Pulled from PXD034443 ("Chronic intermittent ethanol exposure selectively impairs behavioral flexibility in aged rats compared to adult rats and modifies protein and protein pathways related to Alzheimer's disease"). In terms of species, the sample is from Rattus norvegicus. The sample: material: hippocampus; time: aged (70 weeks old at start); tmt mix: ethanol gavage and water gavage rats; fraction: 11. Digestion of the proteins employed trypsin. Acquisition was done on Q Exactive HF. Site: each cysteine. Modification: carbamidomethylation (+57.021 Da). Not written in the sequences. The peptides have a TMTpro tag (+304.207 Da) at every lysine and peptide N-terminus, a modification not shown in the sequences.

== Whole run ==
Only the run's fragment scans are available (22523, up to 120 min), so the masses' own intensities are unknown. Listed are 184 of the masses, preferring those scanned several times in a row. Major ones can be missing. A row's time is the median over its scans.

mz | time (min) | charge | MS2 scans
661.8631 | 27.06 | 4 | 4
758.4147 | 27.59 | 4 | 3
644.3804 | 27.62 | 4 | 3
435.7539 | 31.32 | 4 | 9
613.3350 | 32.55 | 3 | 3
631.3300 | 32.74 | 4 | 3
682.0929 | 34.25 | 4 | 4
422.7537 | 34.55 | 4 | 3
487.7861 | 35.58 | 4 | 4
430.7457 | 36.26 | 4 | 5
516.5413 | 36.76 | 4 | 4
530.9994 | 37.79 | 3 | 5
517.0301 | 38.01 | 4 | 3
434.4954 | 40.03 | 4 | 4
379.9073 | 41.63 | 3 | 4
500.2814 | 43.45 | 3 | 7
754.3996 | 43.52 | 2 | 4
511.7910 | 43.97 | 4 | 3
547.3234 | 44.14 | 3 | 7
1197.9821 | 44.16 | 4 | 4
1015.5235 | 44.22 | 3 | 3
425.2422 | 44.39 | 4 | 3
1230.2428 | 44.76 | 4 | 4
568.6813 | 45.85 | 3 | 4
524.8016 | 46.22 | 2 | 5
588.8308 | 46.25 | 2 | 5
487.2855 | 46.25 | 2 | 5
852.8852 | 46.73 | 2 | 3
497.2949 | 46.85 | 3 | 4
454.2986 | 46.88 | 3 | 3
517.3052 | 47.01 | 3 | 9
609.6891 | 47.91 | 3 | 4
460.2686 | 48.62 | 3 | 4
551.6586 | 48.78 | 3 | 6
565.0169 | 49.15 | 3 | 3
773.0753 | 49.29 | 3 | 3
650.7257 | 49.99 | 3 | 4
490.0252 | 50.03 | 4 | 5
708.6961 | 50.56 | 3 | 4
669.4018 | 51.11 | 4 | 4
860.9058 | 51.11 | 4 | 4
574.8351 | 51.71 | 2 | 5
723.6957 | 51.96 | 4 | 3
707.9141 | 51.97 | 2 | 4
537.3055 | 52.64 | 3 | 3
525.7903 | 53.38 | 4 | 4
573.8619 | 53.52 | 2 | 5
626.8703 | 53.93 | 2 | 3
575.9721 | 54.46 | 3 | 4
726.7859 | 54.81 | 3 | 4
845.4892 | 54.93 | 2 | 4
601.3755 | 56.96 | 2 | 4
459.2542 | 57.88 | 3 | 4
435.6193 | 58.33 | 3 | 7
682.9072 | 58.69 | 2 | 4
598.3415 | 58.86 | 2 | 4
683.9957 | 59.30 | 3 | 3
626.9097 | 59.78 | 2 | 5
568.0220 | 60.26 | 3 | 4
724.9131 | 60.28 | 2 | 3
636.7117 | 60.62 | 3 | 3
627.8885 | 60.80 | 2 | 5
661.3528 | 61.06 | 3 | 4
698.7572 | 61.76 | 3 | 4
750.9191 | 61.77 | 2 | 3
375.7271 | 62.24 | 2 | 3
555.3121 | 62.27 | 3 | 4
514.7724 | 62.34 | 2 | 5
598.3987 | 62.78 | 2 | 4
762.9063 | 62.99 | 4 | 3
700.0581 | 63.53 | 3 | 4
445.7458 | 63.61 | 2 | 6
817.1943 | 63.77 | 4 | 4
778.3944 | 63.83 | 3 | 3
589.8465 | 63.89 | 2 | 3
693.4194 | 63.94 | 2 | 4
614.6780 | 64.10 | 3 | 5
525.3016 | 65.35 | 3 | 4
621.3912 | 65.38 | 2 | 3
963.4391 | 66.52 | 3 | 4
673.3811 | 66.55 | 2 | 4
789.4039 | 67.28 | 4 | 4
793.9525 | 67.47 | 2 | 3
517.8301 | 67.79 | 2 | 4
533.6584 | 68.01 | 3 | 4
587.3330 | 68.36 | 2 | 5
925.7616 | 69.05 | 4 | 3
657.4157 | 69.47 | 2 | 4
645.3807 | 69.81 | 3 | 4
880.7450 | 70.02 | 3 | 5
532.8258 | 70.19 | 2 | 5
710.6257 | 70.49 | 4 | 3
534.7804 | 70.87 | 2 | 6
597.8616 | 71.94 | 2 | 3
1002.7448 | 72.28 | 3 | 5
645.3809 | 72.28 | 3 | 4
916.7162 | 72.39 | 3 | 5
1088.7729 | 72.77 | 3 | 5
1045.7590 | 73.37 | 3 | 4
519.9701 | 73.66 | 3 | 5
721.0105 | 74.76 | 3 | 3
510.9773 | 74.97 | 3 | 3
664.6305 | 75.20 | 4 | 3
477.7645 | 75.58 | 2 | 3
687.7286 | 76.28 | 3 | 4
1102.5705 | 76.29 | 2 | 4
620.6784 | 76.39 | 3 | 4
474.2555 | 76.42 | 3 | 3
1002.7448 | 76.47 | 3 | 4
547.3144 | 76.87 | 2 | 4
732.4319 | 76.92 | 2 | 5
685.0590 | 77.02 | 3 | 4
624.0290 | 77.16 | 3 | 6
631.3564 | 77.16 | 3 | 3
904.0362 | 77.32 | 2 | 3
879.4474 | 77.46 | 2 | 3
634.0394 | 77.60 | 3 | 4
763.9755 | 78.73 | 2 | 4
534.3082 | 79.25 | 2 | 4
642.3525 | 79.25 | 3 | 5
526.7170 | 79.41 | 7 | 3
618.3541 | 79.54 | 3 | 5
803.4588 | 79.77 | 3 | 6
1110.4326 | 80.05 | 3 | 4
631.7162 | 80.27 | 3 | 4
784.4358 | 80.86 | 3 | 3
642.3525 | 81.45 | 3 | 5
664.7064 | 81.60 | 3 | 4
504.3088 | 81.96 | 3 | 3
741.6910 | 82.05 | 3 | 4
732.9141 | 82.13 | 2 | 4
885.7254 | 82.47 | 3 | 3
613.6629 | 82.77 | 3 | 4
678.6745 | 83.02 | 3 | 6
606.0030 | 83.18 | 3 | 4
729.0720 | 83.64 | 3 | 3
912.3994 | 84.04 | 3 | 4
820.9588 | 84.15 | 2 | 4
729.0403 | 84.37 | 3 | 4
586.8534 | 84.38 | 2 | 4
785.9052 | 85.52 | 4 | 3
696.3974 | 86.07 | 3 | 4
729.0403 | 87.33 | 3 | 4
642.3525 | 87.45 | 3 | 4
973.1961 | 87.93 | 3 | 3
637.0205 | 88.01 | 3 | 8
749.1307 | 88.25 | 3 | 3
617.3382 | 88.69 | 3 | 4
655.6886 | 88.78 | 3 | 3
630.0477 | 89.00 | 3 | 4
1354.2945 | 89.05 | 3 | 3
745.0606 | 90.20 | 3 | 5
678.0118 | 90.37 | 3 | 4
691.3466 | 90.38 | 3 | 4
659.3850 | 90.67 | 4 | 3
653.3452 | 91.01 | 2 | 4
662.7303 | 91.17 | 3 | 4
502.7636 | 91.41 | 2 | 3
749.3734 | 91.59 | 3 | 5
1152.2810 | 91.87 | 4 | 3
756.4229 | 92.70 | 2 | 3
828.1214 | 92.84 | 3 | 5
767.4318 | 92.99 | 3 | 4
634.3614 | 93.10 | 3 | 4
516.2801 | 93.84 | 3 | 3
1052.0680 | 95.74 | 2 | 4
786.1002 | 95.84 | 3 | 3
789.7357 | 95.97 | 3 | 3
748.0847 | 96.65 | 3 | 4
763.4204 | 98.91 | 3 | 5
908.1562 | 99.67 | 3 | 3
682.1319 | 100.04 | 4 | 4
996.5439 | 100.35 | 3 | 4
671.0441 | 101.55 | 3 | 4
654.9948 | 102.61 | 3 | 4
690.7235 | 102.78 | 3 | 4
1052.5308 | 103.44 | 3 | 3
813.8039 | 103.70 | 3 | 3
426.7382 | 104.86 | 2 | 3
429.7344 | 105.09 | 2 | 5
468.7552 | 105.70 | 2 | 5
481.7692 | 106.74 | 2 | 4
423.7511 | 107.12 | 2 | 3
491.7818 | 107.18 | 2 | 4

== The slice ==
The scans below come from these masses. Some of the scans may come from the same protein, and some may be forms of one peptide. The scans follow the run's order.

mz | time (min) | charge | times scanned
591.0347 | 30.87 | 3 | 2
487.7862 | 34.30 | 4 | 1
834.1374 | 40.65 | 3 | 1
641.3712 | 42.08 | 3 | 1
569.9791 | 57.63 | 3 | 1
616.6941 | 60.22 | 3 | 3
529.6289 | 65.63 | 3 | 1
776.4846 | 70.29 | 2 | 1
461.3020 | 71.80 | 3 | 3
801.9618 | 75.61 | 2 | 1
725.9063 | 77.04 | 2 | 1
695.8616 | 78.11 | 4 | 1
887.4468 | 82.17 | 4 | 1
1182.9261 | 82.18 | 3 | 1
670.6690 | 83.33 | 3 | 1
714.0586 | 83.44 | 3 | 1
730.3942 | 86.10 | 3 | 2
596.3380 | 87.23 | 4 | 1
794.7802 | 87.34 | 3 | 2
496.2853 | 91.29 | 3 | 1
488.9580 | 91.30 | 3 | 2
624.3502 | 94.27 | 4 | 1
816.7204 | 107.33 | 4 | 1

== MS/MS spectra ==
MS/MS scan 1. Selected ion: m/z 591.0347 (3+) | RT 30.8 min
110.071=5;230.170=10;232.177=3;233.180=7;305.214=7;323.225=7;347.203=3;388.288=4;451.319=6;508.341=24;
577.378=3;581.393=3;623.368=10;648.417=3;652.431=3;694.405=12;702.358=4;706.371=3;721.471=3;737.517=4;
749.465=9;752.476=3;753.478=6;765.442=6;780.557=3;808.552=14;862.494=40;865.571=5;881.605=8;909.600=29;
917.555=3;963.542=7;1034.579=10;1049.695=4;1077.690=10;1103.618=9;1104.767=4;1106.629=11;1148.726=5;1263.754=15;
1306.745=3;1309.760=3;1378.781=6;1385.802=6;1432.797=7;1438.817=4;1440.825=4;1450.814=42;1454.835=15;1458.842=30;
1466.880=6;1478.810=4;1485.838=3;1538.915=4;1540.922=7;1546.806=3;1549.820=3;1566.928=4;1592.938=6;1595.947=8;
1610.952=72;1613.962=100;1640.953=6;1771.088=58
Assignment: KATPAADGK (prob. 99%)
Fragment matches: 451.32 y1 | 508.34 y2 | 623.37 y3 | 694.41 y4 | 765.44 y5 | 862.49 y6 | 963.54 y7 | 1034.58 y8 | 737.52 b1 | 808.55 b2 | 909.60 b3 | 1077.69 b5 | 1148.73 b6 | 1263.75 b7 | 780.56 a2 | 881.61 a3 | 1049.70 a5 | 1771.09 p | 305.21 whole tag

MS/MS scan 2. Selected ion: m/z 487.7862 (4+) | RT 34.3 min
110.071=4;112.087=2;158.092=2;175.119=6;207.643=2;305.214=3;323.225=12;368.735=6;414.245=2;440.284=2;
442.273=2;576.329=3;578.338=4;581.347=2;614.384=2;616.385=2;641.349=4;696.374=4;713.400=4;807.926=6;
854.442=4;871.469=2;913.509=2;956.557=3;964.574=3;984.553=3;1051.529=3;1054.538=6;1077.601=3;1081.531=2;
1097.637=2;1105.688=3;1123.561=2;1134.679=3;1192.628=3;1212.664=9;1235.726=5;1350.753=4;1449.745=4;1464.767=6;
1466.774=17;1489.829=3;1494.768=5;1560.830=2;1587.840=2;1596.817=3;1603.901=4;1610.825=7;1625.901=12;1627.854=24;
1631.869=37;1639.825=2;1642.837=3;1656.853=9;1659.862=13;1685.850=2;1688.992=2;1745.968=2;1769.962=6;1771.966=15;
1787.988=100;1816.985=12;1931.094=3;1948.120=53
Assignment: no peptide assigned

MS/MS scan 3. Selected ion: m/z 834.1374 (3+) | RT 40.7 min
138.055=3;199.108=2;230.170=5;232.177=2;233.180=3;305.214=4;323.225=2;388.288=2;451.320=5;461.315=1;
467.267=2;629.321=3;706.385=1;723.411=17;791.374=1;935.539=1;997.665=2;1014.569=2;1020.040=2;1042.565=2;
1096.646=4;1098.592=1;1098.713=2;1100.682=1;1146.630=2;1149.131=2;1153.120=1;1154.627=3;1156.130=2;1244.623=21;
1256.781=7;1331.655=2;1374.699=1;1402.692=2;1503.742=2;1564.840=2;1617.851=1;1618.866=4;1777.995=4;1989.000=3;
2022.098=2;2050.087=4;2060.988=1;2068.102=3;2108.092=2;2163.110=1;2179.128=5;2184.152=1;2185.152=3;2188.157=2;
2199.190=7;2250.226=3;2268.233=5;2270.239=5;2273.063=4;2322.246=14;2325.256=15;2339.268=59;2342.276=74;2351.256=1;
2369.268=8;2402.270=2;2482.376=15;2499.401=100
Assignment: RFDGYVSDSATNKK (prob. 99%)
Fragment matches: 451.32 y1 | 997.67 y3 | 1098.71 y4 | 1256.78 y6 | 1778.00 y11 | 461.32 b1 | 723.41 b3 | 1042.57 b6 | 1244.62 b8 | 1331.66 b9 | 1402.69 b10 | 1503.74 b11 | 2050.09 b13 | 706.39 b3-NH3 | 1014.57 a6 | 1374.70 a10 | 2022.10 a13 | 305.21 whole tag

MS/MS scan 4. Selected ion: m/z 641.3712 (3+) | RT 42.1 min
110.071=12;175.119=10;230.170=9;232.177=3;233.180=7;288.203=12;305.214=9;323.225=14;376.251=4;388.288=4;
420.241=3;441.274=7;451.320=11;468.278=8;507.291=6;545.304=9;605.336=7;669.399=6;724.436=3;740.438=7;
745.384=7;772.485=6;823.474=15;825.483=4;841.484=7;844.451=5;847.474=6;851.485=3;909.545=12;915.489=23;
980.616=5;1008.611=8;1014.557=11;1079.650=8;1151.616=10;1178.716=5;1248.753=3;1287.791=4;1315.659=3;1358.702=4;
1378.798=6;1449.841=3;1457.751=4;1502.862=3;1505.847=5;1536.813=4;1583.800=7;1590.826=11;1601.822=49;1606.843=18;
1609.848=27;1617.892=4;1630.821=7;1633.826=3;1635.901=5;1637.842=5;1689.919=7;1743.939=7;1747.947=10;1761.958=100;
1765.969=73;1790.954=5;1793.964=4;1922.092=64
Assignment: DKNMTCIK (prob. 90%)
Fragment matches: 451.32 y1 | 724.44 y3 | 825.48 y4 | 1502.86 y7 | 420.24 b1 | 1358.70 b6 | 1922.09 p | 305.21 whole tag

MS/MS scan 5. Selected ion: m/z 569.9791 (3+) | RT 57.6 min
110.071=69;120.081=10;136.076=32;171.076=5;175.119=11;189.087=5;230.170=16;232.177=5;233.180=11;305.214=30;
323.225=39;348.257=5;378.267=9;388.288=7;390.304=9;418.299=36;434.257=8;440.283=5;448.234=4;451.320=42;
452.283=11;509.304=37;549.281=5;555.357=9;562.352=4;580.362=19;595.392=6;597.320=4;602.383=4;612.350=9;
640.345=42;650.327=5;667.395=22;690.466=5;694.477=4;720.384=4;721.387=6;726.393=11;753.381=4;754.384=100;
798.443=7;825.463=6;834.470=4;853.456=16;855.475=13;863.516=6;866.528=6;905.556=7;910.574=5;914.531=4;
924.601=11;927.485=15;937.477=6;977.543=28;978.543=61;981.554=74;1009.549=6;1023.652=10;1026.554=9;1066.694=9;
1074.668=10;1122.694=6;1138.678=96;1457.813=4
Assignment: FGMNVTSSEK (prob. 99%)
Fragment matches: 451.32 y1 | 580.36 y2 | 667.40 y3 | 855.48 y5 | 452.28 b1 | 509.30 b2 | 640.35 b3 | 754.38 b4 | 853.46 b5 | 562.35 y2-H2O | 937.48 b6-NH3 | 612.35 a3 | 726.39 a4 | 825.46 a5 | 120.08 immonium F | 305.21 whole tag

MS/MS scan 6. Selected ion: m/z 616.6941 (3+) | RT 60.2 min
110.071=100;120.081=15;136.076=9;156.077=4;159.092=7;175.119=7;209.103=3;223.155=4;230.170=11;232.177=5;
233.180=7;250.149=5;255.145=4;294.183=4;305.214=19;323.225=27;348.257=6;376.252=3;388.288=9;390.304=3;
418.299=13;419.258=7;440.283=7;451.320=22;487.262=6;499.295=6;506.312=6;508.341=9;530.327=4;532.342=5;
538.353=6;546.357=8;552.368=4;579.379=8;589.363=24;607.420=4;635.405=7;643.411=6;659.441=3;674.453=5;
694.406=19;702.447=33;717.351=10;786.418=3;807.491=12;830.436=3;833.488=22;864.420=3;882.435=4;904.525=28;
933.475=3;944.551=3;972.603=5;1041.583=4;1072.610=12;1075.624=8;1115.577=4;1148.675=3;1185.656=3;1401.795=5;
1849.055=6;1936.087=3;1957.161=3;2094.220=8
Assignment: NIGIMAHIDAGK (prob. 99%)
Fragment matches: 451.32 y1 | 508.34 y2 | 579.38 y3 | 694.41 y4 | 807.49 y5 | 944.55 y6 | 419.26 b1 | 532.34 b2 | 589.36 b3 | 702.45 b4 | 833.49 b5 | 904.53 b6 | 1041.58 b7 | 499.30 y7-H2O^2 | 674.45 a4 | 209.10 internal-AH | 110.07 immonium H | 305.21 whole tag

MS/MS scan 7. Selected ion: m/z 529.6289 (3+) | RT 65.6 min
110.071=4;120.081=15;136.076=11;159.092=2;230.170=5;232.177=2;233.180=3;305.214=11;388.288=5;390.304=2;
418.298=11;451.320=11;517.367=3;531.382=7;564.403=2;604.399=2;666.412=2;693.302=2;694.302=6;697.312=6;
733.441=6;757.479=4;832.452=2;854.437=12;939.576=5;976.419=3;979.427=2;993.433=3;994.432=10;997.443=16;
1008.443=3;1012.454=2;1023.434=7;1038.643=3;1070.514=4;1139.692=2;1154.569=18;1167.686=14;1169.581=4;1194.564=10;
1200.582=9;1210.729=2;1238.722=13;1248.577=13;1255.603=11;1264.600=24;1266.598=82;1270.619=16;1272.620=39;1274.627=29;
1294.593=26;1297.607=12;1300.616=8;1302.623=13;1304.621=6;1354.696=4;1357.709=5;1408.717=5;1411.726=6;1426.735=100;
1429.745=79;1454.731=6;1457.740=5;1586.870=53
Assignment: LVSEYMSK and a sodium ion in place of a proton (+21.982 Da), position not fixed by the fragments (prob. 40%)
Fragment matches: 451.32 y1 | 832.45 y4 | 1070.51 y6 | 1169.58 y7 | 418.30 b1 | 517.37 b2 | 604.40 b3 | 390.30 a1 | 1586.87 p | 136.08 immonium Y | 305.21 whole tag

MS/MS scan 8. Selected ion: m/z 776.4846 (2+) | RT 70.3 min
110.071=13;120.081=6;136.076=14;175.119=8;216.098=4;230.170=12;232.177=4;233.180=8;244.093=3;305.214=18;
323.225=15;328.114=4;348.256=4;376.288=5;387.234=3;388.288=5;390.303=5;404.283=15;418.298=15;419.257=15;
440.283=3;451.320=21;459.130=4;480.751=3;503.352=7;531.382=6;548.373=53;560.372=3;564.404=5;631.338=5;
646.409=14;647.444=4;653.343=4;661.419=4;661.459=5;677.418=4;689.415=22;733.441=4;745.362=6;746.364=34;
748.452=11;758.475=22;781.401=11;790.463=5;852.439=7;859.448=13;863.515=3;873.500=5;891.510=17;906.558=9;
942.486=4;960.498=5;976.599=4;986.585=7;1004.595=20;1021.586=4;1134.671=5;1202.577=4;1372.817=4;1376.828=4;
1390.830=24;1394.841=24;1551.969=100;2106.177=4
Assignment: LLDSGTLPK (prob. 99%)
Fragment matches: 451.32 y1 | 548.37 y2 | 661.46 y3 | 906.56 y6 | 1021.59 y7 | 1134.67 y8 | 418.30 b1 | 531.38 b2 | 646.41 b3 | 733.44 b4 | 790.46 b5 | 891.51 b6 | 1004.60 b7 | 873.50 b6-H2O | 986.59 b7-H2O | 390.30 a1 | 863.52 a6 | 976.60 a7 | 1551.97 p | 305.21 whole tag

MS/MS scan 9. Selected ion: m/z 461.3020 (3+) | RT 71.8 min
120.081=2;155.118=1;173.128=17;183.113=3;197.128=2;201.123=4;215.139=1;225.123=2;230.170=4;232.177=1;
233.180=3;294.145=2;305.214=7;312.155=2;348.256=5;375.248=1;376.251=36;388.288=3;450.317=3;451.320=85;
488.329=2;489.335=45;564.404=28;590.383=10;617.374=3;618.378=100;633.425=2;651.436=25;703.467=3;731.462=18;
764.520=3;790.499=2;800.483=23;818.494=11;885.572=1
Assignment: AIELSLK (prob. 55%); or ALELSLK (prob. 40%)
Leucine and isoleucine cannot be told apart here.
Fragment matches under the best match: 451.32 y1 | 564.40 y2 | 651.44 y3 | 764.52 y4 | 376.25 b1 | 489.34 b2 | 618.38 b3 | 731.46 b4 | 818.49 b5 | 633.43 y3-H2O | 800.48 b5-H2O | 348.26 a1 | 590.38 a3 | 703.47 a4 | 790.50 a5 | 173.13 internal-LS-CO | 183.11 internal-LS-H2O | 201.12 internal-LS | 305.21 whole tag

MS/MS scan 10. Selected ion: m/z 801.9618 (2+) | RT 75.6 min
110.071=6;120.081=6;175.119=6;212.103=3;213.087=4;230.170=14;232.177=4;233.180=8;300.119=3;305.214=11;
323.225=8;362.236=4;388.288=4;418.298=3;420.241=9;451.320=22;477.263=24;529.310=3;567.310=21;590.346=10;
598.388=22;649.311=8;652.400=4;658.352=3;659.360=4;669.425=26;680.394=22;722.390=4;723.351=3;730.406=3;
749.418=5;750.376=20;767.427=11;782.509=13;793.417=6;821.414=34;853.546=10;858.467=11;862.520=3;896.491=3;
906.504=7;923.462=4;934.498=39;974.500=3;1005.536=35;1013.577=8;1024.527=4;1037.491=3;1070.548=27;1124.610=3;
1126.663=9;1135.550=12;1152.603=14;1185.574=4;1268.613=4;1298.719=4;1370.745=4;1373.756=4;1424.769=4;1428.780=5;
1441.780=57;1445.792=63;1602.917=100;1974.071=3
Assignment: GDLCALAFK (prob. 99%)
Fragment matches: 451.32 y1 | 598.39 y2 | 669.43 y3 | 782.51 y4 | 853.55 y5 | 1013.58 y6 | 1126.66 y7 | 362.24 b1 | 477.26 b2 | 590.35 b3 | 750.38 b4 | 821.41 b5 | 934.50 b6 | 1005.54 b7 | 1152.60 b8 | 652.40 y3-NH3 | 793.42 a5 | 906.50 a6 | 1124.61 a8 | 1602.92 p | 120.08 immonium F | 305.21 whole tag
Likely also present: DFLSQEGADPDSIEM[+15.9949]VATR (3+), giving 175.12 y1 | 567.31 b2 | 680.39 b3 | 767.43 b4 | 1024.53 b6 | 1037.49 y9

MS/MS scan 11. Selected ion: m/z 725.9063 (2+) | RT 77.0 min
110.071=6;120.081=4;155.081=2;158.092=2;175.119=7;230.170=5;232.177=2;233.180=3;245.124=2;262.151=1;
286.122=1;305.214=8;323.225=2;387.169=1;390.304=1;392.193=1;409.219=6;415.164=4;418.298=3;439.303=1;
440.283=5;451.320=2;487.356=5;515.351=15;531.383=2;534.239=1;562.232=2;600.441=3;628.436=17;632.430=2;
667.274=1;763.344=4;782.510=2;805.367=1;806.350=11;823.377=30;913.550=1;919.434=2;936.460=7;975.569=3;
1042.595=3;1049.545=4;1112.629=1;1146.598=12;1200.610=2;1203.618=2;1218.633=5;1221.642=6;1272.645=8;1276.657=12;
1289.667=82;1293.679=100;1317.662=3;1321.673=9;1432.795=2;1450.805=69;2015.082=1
Assignment: PIIPGMEFSR (prob. 99%)
Fragment matches: 175.12 y1 | 262.15 y2 | 409.22 y3 | 823.38 y7 | 936.46 y8 | 1049.55 y9 | 515.35 b2 | 628.44 b3 | 782.51 b5 | 913.55 b6 | 1042.60 b7 | 158.09 y1-NH3 | 245.12 y2-NH3 | 392.19 y3-NH3 | 805.37 y7-H2O | 806.35 y7-NH3 | 919.43 y8-NH3 | 487.36 a2 | 600.44 a3 | 1450.81 p | 286.12 internal-PGM | 415.16 internal-PGME | 562.23 internal-PGMEF | 120.08 immonium F | 305.21 whole tag

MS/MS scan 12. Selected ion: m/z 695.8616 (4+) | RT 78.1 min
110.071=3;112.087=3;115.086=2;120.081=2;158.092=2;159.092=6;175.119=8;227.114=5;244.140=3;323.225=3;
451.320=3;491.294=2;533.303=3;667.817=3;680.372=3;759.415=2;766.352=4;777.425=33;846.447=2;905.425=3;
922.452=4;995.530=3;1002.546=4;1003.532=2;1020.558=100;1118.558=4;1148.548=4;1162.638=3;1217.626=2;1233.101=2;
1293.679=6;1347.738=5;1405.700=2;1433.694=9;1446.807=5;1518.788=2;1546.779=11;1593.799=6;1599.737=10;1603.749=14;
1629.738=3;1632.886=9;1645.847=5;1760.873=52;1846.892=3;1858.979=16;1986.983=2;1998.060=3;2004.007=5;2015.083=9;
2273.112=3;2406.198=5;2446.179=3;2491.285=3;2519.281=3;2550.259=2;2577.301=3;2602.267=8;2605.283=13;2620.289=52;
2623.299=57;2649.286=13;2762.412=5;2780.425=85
Assignment: WCDRPEWVLVDSRPFASLSR (prob. 99%)
Fragment matches: 175.12 y1 | 533.30 y5 | 680.37 y6 | 777.43 y7 | 1020.56 y9 | 1347.74 y12 | 1446.81 y13 | 1632.89 y14 | 1858.98 y16 | 2015.08 y17 | 491.29 b1 | 766.35 b3 | 922.45 b4 | 1148.55 b6 | 667.82 b7^2 | 1433.69 b8 | 1546.78 b9 | 1645.85 b10 | 1760.87 b11 | 2004.01 b13 | 2406.20 b17 | 2519.28 b18 | 158.09 y1-NH3 | 244.14 y2-H2O | 759.42 y7-H2O | 1002.55 y9-H2O | 1003.53 y9-NH3 | 1118.56 y10-NH3 | 1217.63 y11-NH3 | 1998.06 y17-NH3 | 2273.11 y19-NH3 | 905.43 b4-NH3 | 1986.98 b13-NH3 | 1405.70 a8 | 1518.79 a9 | 2491.29 a18 | 2780.43 p | 112.09 immonium R-NH3 | 120.08 immonium F | 159.09 immonium W

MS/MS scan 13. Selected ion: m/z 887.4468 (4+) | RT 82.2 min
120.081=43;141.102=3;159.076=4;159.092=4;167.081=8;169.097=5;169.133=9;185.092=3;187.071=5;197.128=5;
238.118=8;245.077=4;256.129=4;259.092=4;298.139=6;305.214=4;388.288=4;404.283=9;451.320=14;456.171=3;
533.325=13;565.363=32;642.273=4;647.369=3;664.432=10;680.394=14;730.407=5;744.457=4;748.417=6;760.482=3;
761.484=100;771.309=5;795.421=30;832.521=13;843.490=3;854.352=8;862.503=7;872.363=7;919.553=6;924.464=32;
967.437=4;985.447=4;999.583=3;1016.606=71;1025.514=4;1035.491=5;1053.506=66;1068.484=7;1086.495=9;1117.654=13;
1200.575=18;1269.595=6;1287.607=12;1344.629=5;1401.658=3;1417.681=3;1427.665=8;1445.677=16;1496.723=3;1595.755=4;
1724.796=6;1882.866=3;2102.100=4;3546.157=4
Assignment: VEFDEEFSGTPAEGTGEETLTPSAPVNK (prob. 99%)
Fragment matches: 451.32 y1 | 565.36 y2 | 664.43 y3 | 761.48 y4 | 832.52 y5 | 919.55 y6 | 1016.61 y7 | 1117.65 y8 | 2102.10 y18 | 404.28 b1 | 533.33 b2 | 680.39 b3 | 795.42 b4 | 924.46 b5 | 1053.51 b6 | 1200.58 b7 | 1287.61 b8 | 1344.63 b9 | 1445.68 b10 | 744.46 y4-NH3 | 999.58 y7-NH3 | 1035.49 b6-H2O | 1269.60 b8-H2O | 1427.67 b10-H2O | 1595.76 b12-H2O | 1724.80 b13-H2O | 1882.87 b15-H2O | 1025.51 a6 | 1417.68 a10 | 141.10 internal-PA-CO | 159.08 internal-GT | 167.08 internal-PS-H2O | 169.10 internal-PA | 169.13 internal-PV-CO | 185.09 internal-PS | 187.07 internal-EG | 197.13 internal-PV | 238.12 internal-GTP-H2O | 245.08 internal-DE | 256.13 internal-GTP | 259.09 internal-EE | 298.14 internal-PAE | 120.08 immonium F | 305.21 whole tag

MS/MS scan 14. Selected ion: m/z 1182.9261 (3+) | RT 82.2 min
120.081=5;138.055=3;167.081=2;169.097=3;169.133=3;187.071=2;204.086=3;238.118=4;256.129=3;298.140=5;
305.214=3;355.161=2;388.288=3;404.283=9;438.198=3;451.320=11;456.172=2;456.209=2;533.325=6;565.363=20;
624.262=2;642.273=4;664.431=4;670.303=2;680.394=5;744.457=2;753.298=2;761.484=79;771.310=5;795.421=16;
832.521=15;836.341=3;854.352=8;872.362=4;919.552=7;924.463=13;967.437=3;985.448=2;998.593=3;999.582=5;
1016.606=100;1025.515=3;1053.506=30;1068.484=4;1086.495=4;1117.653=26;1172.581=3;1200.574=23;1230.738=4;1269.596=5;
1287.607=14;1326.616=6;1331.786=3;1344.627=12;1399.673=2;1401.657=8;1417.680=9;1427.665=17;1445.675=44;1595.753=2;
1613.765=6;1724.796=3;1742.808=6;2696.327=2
Same neutral mass as scan 13, in a different charge state and at about the same time. Recurring here: scan 13's y1, y2, y3, y4, y5, y6, y7 and y8.
Assignment: VEFDEEFSGTPAEGTGEETLTPSAPVNK (prob. 99%)
Fragment matches: 451.32 y1 | 565.36 y2 | 664.43 y3 | 761.48 y4 | 832.52 y5 | 919.55 y6 | 1016.61 y7 | 1117.65 y8 | 1230.74 y9 | 1331.79 y10 | 404.28 b1 | 533.33 b2 | 680.39 b3 | 795.42 b4 | 924.46 b5 | 1053.51 b6 | 1200.57 b7 | 1287.61 b8 | 1344.63 b9 | 1445.68 b10 | 1613.77 b12 | 1742.81 b13 | 744.46 y4-NH3 | 998.59 y7-H2O | 999.58 y7-NH3 | 1269.60 b8-H2O | 1326.62 b9-H2O | 1427.67 b10-H2O | 1595.75 b12-H2O | 1724.80 b13-H2O | 1025.52 a6 | 1172.58 a7 | 1417.68 a10 | 169.10 internal-PA | 187.07 internal-EG | 238.12 internal-GTP-H2O | 256.13 internal-GTP | 298.14 internal-PAE | 355.16 internal-PAEG | 456.21 internal-PAEGT | 120.08 immonium F | 305.21 whole tag

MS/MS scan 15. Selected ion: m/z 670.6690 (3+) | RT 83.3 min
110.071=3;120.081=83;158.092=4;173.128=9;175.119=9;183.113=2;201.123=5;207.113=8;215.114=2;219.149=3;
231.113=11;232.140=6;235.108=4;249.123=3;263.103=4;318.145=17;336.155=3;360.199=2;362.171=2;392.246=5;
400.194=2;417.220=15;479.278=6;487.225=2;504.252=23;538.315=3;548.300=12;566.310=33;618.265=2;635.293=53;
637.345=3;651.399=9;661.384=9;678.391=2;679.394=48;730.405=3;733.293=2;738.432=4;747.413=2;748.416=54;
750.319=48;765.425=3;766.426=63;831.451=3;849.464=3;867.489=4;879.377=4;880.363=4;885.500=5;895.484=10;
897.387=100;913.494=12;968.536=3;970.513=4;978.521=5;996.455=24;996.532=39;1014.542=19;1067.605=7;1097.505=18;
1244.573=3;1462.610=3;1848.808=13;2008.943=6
Assignment: SSSLSFTVFDMSGQGR (prob. 99%)
Fragment matches: 175.12 y1 | 232.14 y2 | 360.20 y3 | 417.22 y4 | 504.25 y5 | 635.29 y6 | 750.32 y7 | 897.39 y8 | 996.46 y9 | 1097.51 y10 | 1244.57 y11 | 392.25 b1 | 479.28 b2 | 566.31 b3 | 679.39 b4 | 766.43 b5 | 913.49 b6 | 1014.54 b7 | 158.09 y1-NH3 | 215.11 y2-NH3 | 400.19 y4-NH3 | 487.23 y5-NH3 | 618.27 y6-NH3 | 733.29 y7-NH3 | 879.38 y8-H2O | 880.36 y8-NH3 | 548.30 b3-H2O | 661.38 b4-H2O | 748.42 b5-H2O | 895.48 b6-H2O | 996.53 b7-H2O | 538.32 a3 | 651.40 a4 | 738.43 a5 | 885.50 a6 | 173.13 internal-SL-CO | 183.11 internal-SL-H2O | 201.12 internal-SL | 207.11 internal-SF-CO | 231.11 internal-FT-H2O | 235.11 internal-SF | 249.12 internal-FT | 263.10 internal-FD | 318.15 internal-SFT-H2O | 336.16 internal-SFT | 362.17 internal-VFD | 120.08 immonium F

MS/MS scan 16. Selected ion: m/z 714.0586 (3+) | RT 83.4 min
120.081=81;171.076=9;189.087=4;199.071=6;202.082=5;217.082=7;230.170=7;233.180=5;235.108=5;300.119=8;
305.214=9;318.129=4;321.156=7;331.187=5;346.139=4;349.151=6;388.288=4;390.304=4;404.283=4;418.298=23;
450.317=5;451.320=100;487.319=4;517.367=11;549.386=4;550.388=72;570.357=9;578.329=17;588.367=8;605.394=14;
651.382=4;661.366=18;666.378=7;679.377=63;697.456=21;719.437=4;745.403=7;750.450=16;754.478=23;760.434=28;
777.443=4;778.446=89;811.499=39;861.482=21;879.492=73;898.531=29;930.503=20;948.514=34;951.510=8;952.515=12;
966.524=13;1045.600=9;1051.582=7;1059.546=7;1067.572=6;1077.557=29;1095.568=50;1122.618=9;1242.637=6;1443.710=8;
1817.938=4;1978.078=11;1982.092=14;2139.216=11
Assignment: ICTVTSEFSGGFVK (prob. 99%)
Fragment matches: 451.32 y1 | 550.39 y2 | 697.46 y3 | 754.48 y4 | 811.50 y5 | 898.53 y6 | 1045.60 y7 | 418.30 b1 | 578.33 b2 | 679.38 b3 | 778.45 b4 | 879.49 b5 | 966.52 b6 | 1095.57 b7 | 1242.64 b8 | 1443.71 b11 | 661.37 b3-H2O | 760.43 b4-H2O | 861.48 b5-H2O | 948.51 b6-H2O | 1077.56 b7-H2O | 390.30 a1 | 651.38 a3 | 750.45 a4 | 1067.57 a7 | 171.08 internal-TS-H2O | 189.09 internal-TS | 199.07 internal-SE-H2O | 202.08 internal-SGG | 217.08 internal-SE | 235.11 internal-FS | 300.12 internal-TSE-H2O | 318.13 internal-TSE | 349.15 internal-FSGG | 120.08 immonium F | 305.21 whole tag

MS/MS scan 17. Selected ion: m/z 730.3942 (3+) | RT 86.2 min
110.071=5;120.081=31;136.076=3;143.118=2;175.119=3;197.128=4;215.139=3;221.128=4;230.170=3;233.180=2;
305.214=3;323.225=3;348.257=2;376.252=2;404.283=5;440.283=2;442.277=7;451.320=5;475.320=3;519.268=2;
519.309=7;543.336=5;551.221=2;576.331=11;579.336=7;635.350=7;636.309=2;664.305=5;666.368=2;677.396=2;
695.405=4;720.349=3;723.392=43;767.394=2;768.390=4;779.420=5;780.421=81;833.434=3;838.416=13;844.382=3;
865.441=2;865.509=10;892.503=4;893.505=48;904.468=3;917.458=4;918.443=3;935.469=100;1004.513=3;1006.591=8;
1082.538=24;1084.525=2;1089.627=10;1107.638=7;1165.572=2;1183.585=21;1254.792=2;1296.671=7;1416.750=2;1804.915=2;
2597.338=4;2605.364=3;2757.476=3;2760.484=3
Assignment: VDGFGLLTFPDGSHGLPR (prob. 99%)
Fragment matches: 175.12 y1 | 442.28 y4 | 579.34 y5 | 666.37 y6 | 838.42 y8 | 935.47 y9 | 1082.54 y10 | 1183.59 y11 | 1296.67 y12 | 404.28 b1 | 519.31 b2 | 576.33 b3 | 780.42 b5 | 893.51 b6 | 1006.59 b7 | 1107.64 b8 | 1804.92 b15 | 917.46 y9-H2O | 918.44 y9-NH3 | 1165.57 y11-H2O | 1089.63 b8-H2O | 865.44 b14-H2O^2 | 865.51 a6 | 197.13 internal-LT-H2O | 215.14 internal-LT | 551.22 internal-PDGSHG | 110.07 immonium H | 120.08 immonium F | 305.21 whole tag

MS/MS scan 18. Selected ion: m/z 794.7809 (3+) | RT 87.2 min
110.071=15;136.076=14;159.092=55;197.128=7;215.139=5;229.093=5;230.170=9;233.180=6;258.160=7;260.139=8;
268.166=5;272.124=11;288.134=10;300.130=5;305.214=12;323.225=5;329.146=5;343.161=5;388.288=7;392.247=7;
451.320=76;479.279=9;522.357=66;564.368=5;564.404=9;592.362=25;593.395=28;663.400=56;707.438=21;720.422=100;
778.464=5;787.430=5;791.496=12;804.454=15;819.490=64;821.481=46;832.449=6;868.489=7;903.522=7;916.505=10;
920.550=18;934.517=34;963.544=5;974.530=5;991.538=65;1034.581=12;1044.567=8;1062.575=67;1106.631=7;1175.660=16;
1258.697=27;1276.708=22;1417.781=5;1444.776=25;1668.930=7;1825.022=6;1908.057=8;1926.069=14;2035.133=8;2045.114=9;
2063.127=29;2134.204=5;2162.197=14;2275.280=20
Assignment: SSLAGVDGALTWVNNAAK (prob. 99%)
Fragment matches: 451.32 y1 | 522.36 y2 | 593.40 y3 | 707.44 y4 | 821.48 y5 | 920.55 y6 | 1106.63 y7 | 392.25 b1 | 479.28 b2 | 592.36 b3 | 663.40 b4 | 720.42 b5 | 819.49 b6 | 934.52 b7 | 991.54 b8 | 1062.58 b9 | 1175.66 b10 | 1276.71 b11 | 804.45 y5-NH3 | 903.52 y6-NH3 | 916.51 b7-H2O | 1044.57 b9-H2O | 1258.70 b11-H2O | 1444.78 b12-H2O | 564.37 a3 | 791.50 a6 | 963.54 a8 | 1034.58 a9 | 197.13 internal-LT-H2O | 215.14 internal-LT | 229.09 internal-NN | 260.14 internal-TW-CO | 272.12 internal-GVD | 288.13 internal-TW | 300.13 internal-NNA | 329.15 internal-GVDG | 343.16 internal-AGVD | 159.09 immonium W | 305.21 whole tag

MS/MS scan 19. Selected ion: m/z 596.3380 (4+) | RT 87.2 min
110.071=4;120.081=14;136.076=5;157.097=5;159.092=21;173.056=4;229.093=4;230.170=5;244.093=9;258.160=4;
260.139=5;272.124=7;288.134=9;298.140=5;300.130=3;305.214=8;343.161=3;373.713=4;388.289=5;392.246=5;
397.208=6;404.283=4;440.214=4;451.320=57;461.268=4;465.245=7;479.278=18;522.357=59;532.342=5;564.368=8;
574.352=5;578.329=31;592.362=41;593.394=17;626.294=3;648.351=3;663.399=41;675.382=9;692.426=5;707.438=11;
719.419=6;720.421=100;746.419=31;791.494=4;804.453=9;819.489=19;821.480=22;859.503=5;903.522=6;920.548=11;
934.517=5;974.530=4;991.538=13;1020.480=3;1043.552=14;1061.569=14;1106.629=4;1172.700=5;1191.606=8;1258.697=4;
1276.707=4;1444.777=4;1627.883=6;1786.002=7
Same neutral mass as scan 18, at another charge and at about the same time. Shared peaks include that scan's b11, y1, y2, y3, y4, y5, y6 and y7.
Assignment: SSLAGVDGALTWVNNAAK (prob. 99%)
Fragment matches: 451.32 y1 | 522.36 y2 | 593.39 y3 | 707.44 y4 | 821.48 y5 | 920.55 y6 | 1106.63 y7 | 392.25 b1 | 479.28 b2 | 592.36 b3 | 663.40 b4 | 720.42 b5 | 819.49 b6 | 934.52 b7 | 991.54 b8 | 1276.71 b11 | 804.45 y5-NH3 | 903.52 y6-NH3 | 461.27 b2-H2O | 574.35 b3-H2O | 1258.70 b11-H2O | 1444.78 b12-H2O | 564.37 a3 | 692.43 a5 | 791.49 a6 | 157.10 internal-GV | 173.06 internal-DG | 229.09 internal-NN | 244.09 internal-DGA | 260.14 internal-TW-CO | 272.12 internal-GVD | 288.13 internal-TW | 300.13 internal-NNA | 343.16 internal-AGVD | 159.09 immonium W | 305.21 whole tag

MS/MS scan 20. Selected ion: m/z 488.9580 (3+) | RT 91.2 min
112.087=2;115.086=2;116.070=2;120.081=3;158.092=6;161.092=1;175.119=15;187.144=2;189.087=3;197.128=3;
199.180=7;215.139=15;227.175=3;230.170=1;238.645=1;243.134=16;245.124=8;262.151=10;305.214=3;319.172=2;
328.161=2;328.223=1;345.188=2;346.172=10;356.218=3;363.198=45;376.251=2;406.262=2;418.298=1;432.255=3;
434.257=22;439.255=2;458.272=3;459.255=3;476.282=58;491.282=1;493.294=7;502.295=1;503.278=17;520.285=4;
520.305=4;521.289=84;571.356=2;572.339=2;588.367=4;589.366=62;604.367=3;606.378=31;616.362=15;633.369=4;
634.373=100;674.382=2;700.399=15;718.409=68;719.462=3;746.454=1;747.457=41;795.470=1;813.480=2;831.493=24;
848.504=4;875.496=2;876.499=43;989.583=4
Assignment: ESILELITSR (prob. 99%)
Fragment matches: 175.12 y1 | 262.15 y2 | 363.20 y3 | 476.28 y4 | 238.65 y4^2 | 589.37 y5 | 718.41 y6 | 831.49 y7 | 434.26 b1 | 521.29 b2 | 634.37 b3 | 747.46 b4 | 876.50 b5 | 989.58 b6 | 158.09 y1-NH3 | 245.12 y2-NH3 | 345.19 y3-H2O | 346.17 y3-NH3 | 458.27 y4-H2O | 459.26 y4-NH3 | 571.36 y5-H2O | 572.34 y5-NH3 | 700.40 y6-H2O | 813.48 y7-H2O | 503.28 b2-H2O | 616.36 b3-H2O | 406.26 a1 | 493.29 a2 | 606.38 a3 | 719.46 a4 | 848.50 a5 | 161.09 internal-TS-CO | 187.14 internal-IT-CO | 189.09 internal-TS | 197.13 internal-IT-H2O | 199.18 internal-IL-CO | 215.14 internal-IT | 227.18 internal-IL | 243.13 internal-LE | 328.22 internal-LIT | 356.22 internal-ILE | 112.09 immonium R-NH3 | 305.21 whole tag

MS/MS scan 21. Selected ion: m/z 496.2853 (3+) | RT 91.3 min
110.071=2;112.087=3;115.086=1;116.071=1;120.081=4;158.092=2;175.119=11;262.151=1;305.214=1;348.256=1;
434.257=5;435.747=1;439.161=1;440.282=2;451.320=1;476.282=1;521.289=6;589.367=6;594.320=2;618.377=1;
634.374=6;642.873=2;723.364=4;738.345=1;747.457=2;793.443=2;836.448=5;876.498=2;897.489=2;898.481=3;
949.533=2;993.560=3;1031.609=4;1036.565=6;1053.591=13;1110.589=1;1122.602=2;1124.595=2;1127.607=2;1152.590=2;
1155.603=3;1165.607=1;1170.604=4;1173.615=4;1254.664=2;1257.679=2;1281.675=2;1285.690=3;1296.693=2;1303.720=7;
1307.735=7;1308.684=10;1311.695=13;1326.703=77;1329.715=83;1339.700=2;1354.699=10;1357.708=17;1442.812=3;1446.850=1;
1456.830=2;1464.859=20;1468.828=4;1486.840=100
Compared with scan 20, this peptide measures about 21.98 Da heavier. Shared peaks include scan 20's b1, b2, b3, b4, y1, y2, y4 and y5. Moved by the same mass: scan 20's b5 to 898.48.
Assignment: ESILELITSR with a sodium ion in place of a proton (+21.982 Da) (unlocalised) (prob. 90%)
Fragment matches: 175.12 y1 | 262.15 y2 | 476.28 y4 | 589.37 y5 | 1053.59 y9 | 434.26 b1 | 521.29 b2 | 634.37 b3 | 747.46 b4 | 898.48 b5 | 158.09 y1-NH3 | 723.36 y6-NH3 | 836.45 y7-NH3 | 949.53 y8-NH3 | 1036.57 y9-NH3 | 993.56 b6-H2O | 1486.84 p | 112.09 immonium R-NH3 | 305.21 whole tag

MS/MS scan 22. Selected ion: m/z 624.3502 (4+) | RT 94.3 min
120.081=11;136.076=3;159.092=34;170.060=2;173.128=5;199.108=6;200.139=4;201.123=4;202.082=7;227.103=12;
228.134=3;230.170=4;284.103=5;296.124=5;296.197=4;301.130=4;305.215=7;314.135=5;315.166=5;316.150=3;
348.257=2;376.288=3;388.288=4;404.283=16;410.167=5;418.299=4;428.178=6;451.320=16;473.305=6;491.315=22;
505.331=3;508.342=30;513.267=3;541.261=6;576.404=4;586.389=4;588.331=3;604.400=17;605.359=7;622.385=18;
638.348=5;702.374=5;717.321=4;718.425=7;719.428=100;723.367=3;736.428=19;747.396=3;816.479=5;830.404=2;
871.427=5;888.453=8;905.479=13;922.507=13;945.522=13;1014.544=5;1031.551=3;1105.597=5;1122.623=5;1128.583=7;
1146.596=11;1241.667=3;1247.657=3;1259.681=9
Assignment: VSIDPESNIISIWNNGK (prob. 99%)
Fragment matches: 451.32 y1 | 508.34 y2 | 622.39 y3 | 736.43 y4 | 922.51 y5 | 1122.62 y7 | 404.28 b1 | 491.32 b2 | 604.40 b3 | 719.43 b4 | 816.48 b5 | 945.52 b6 | 1146.60 b8 | 1259.68 b9 | 605.36 y3-NH3 | 905.48 y5-NH3 | 1105.60 y7-NH3 | 473.31 b2-H2O | 586.39 b3-H2O | 1014.54 b7-H2O | 1128.58 b8-H2O | 1241.67 b9-H2O | 376.29 a1 | 576.40 a3 | 173.13 internal-SI-CO | 199.11 internal-PE-CO | 200.14 internal-NI-CO | 201.12 internal-SI | 202.08 internal-SN | 227.10 internal-PE | 228.13 internal-NI | 296.12 internal-PES-H2O | 301.13 internal-WN | 314.14 internal-PES | 315.17 internal-SNI | 316.15 internal-SID | 428.18 internal-PESN | 541.26 internal-PESNI | 159.09 immonium W | 305.22 whole tag

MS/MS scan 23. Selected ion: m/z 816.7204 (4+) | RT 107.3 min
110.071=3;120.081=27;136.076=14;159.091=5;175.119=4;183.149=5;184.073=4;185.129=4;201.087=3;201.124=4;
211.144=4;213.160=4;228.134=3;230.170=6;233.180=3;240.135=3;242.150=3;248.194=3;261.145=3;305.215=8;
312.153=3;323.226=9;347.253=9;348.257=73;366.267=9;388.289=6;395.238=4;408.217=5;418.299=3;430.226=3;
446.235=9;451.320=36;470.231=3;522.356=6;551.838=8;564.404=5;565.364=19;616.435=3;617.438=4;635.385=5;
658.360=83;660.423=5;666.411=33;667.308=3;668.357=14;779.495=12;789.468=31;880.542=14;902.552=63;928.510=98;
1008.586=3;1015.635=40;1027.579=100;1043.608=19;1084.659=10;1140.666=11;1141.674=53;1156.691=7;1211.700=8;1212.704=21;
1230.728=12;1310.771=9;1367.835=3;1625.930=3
Assignment: AEYFLVLAVLNSGTNPIIYTLTNK as its M+1 isotope (prob. 98%)
Fragment matches: 451.32 y1 | 565.36 y2 | 666.41 y3 | 779.50 y4 | 880.54 y5 | 1043.61 y6 | 1156.69 y7 | 635.39 y8^2 | 668.36 b3 | 928.51 b5 | 1027.58 b6 | 1140.67 b7 | 1211.70 b8 | 1310.77 b9 | 348.26 a1 | 183.15 internal-PI-CO | 185.13 internal-LA | 211.14 internal-PI | 213.16 internal-LV | 228.13 internal-LN | 120.08 immonium F | 136.08 immonium Y | 305.22 whole tag | 1141.67 b7+i | 1212.70 b8+i

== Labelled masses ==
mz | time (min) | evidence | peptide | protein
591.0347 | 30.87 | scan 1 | KATPAADGK | Cend1
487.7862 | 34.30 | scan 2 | unknown | -
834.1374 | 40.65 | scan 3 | RFDGYVSDSATNKK | Slc27a1
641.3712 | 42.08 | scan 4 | DKNMTCIK | Top2b
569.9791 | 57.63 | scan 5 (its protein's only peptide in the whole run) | FGMNVTSSEK | Mtmr14 (rests on one peptide)
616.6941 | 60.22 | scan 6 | NIGIMAHIDAGK | Gfm2
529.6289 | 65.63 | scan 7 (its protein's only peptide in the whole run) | LVSEYMSK with a sodium ion in place of a proton (+21.982 Da); the site is not settled (only a guess) | Adh5, if the peptide is right (rests on one peptide)
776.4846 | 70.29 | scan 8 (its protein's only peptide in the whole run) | LLDSGTLPK | Nhlrc2 (rests on one peptide)
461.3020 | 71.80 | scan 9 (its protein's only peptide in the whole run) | AIELSLK (I or L uncertain) | Itih3 (rests on one peptide)
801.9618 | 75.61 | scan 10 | GDLCALAFK | Gfm2
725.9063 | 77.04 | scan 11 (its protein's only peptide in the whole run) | PIIPGMEFSR | S1pr1 (rests on one peptide)
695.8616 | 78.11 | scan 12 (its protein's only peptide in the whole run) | WCDRPEWVLVDSRPFASLSR | G6pc3 (rests on one peptide)
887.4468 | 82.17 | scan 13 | VEFDEEFSGTPAEGTGEETLTPSAPVNK | Top2b
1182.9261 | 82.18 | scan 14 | VEFDEEFSGTPAEGTGEETLTPSAPVNK | Top2b
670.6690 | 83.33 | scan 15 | SSSLSFTVFDMSGQGR | Arl6
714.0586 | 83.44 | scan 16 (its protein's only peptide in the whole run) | ICTVTSEFSGGFVK | Nwd2 (rests on one peptide)
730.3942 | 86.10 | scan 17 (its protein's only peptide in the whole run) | VDGFGLLTFPDGSHGLPR | Morn4 (rests on one peptide)
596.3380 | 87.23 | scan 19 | SSLAGVDGALTWVNNAAK | Top2b
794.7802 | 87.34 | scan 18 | SSLAGVDGALTWVNNAAK | Top2b
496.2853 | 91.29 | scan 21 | ESILELITSR and a sodium ion in place of a proton (+21.982 Da), position not fixed by the fragments | Anxa6
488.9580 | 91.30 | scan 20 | ESILELITSR | Anxa6
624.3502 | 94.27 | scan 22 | VSIDPESNIISIWNNGK | Top2b
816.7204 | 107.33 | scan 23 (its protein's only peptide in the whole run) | AEYFLVLAVLNSGTNPIIYTLTNK as its M+1 isotope | S1pr1 (rests on one peptide)

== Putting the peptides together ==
- Scans 4, 13, 14, 18, 19 and 22: 4 peptides of DNA topoisomerase 2 (Top2b, A0A8I5Y7L4). These scans cover residues 4-21, 108-132 and 1260-1287 of its 1614 residues.
- Scans 6 and 10: 2 peptides of Ribosome-releasing factor 2, mitochondrial (Gfm2, Q5BJP6). These scans cover residues 72-83 and 365-373 of its 779 residues.
- Scans 11 and 23: 2 peptides of Sphingosine 1-phosphate receptor 1 (S1pr1, P48303). These scans cover residues 294-317 and 344-353 of its 383 residues.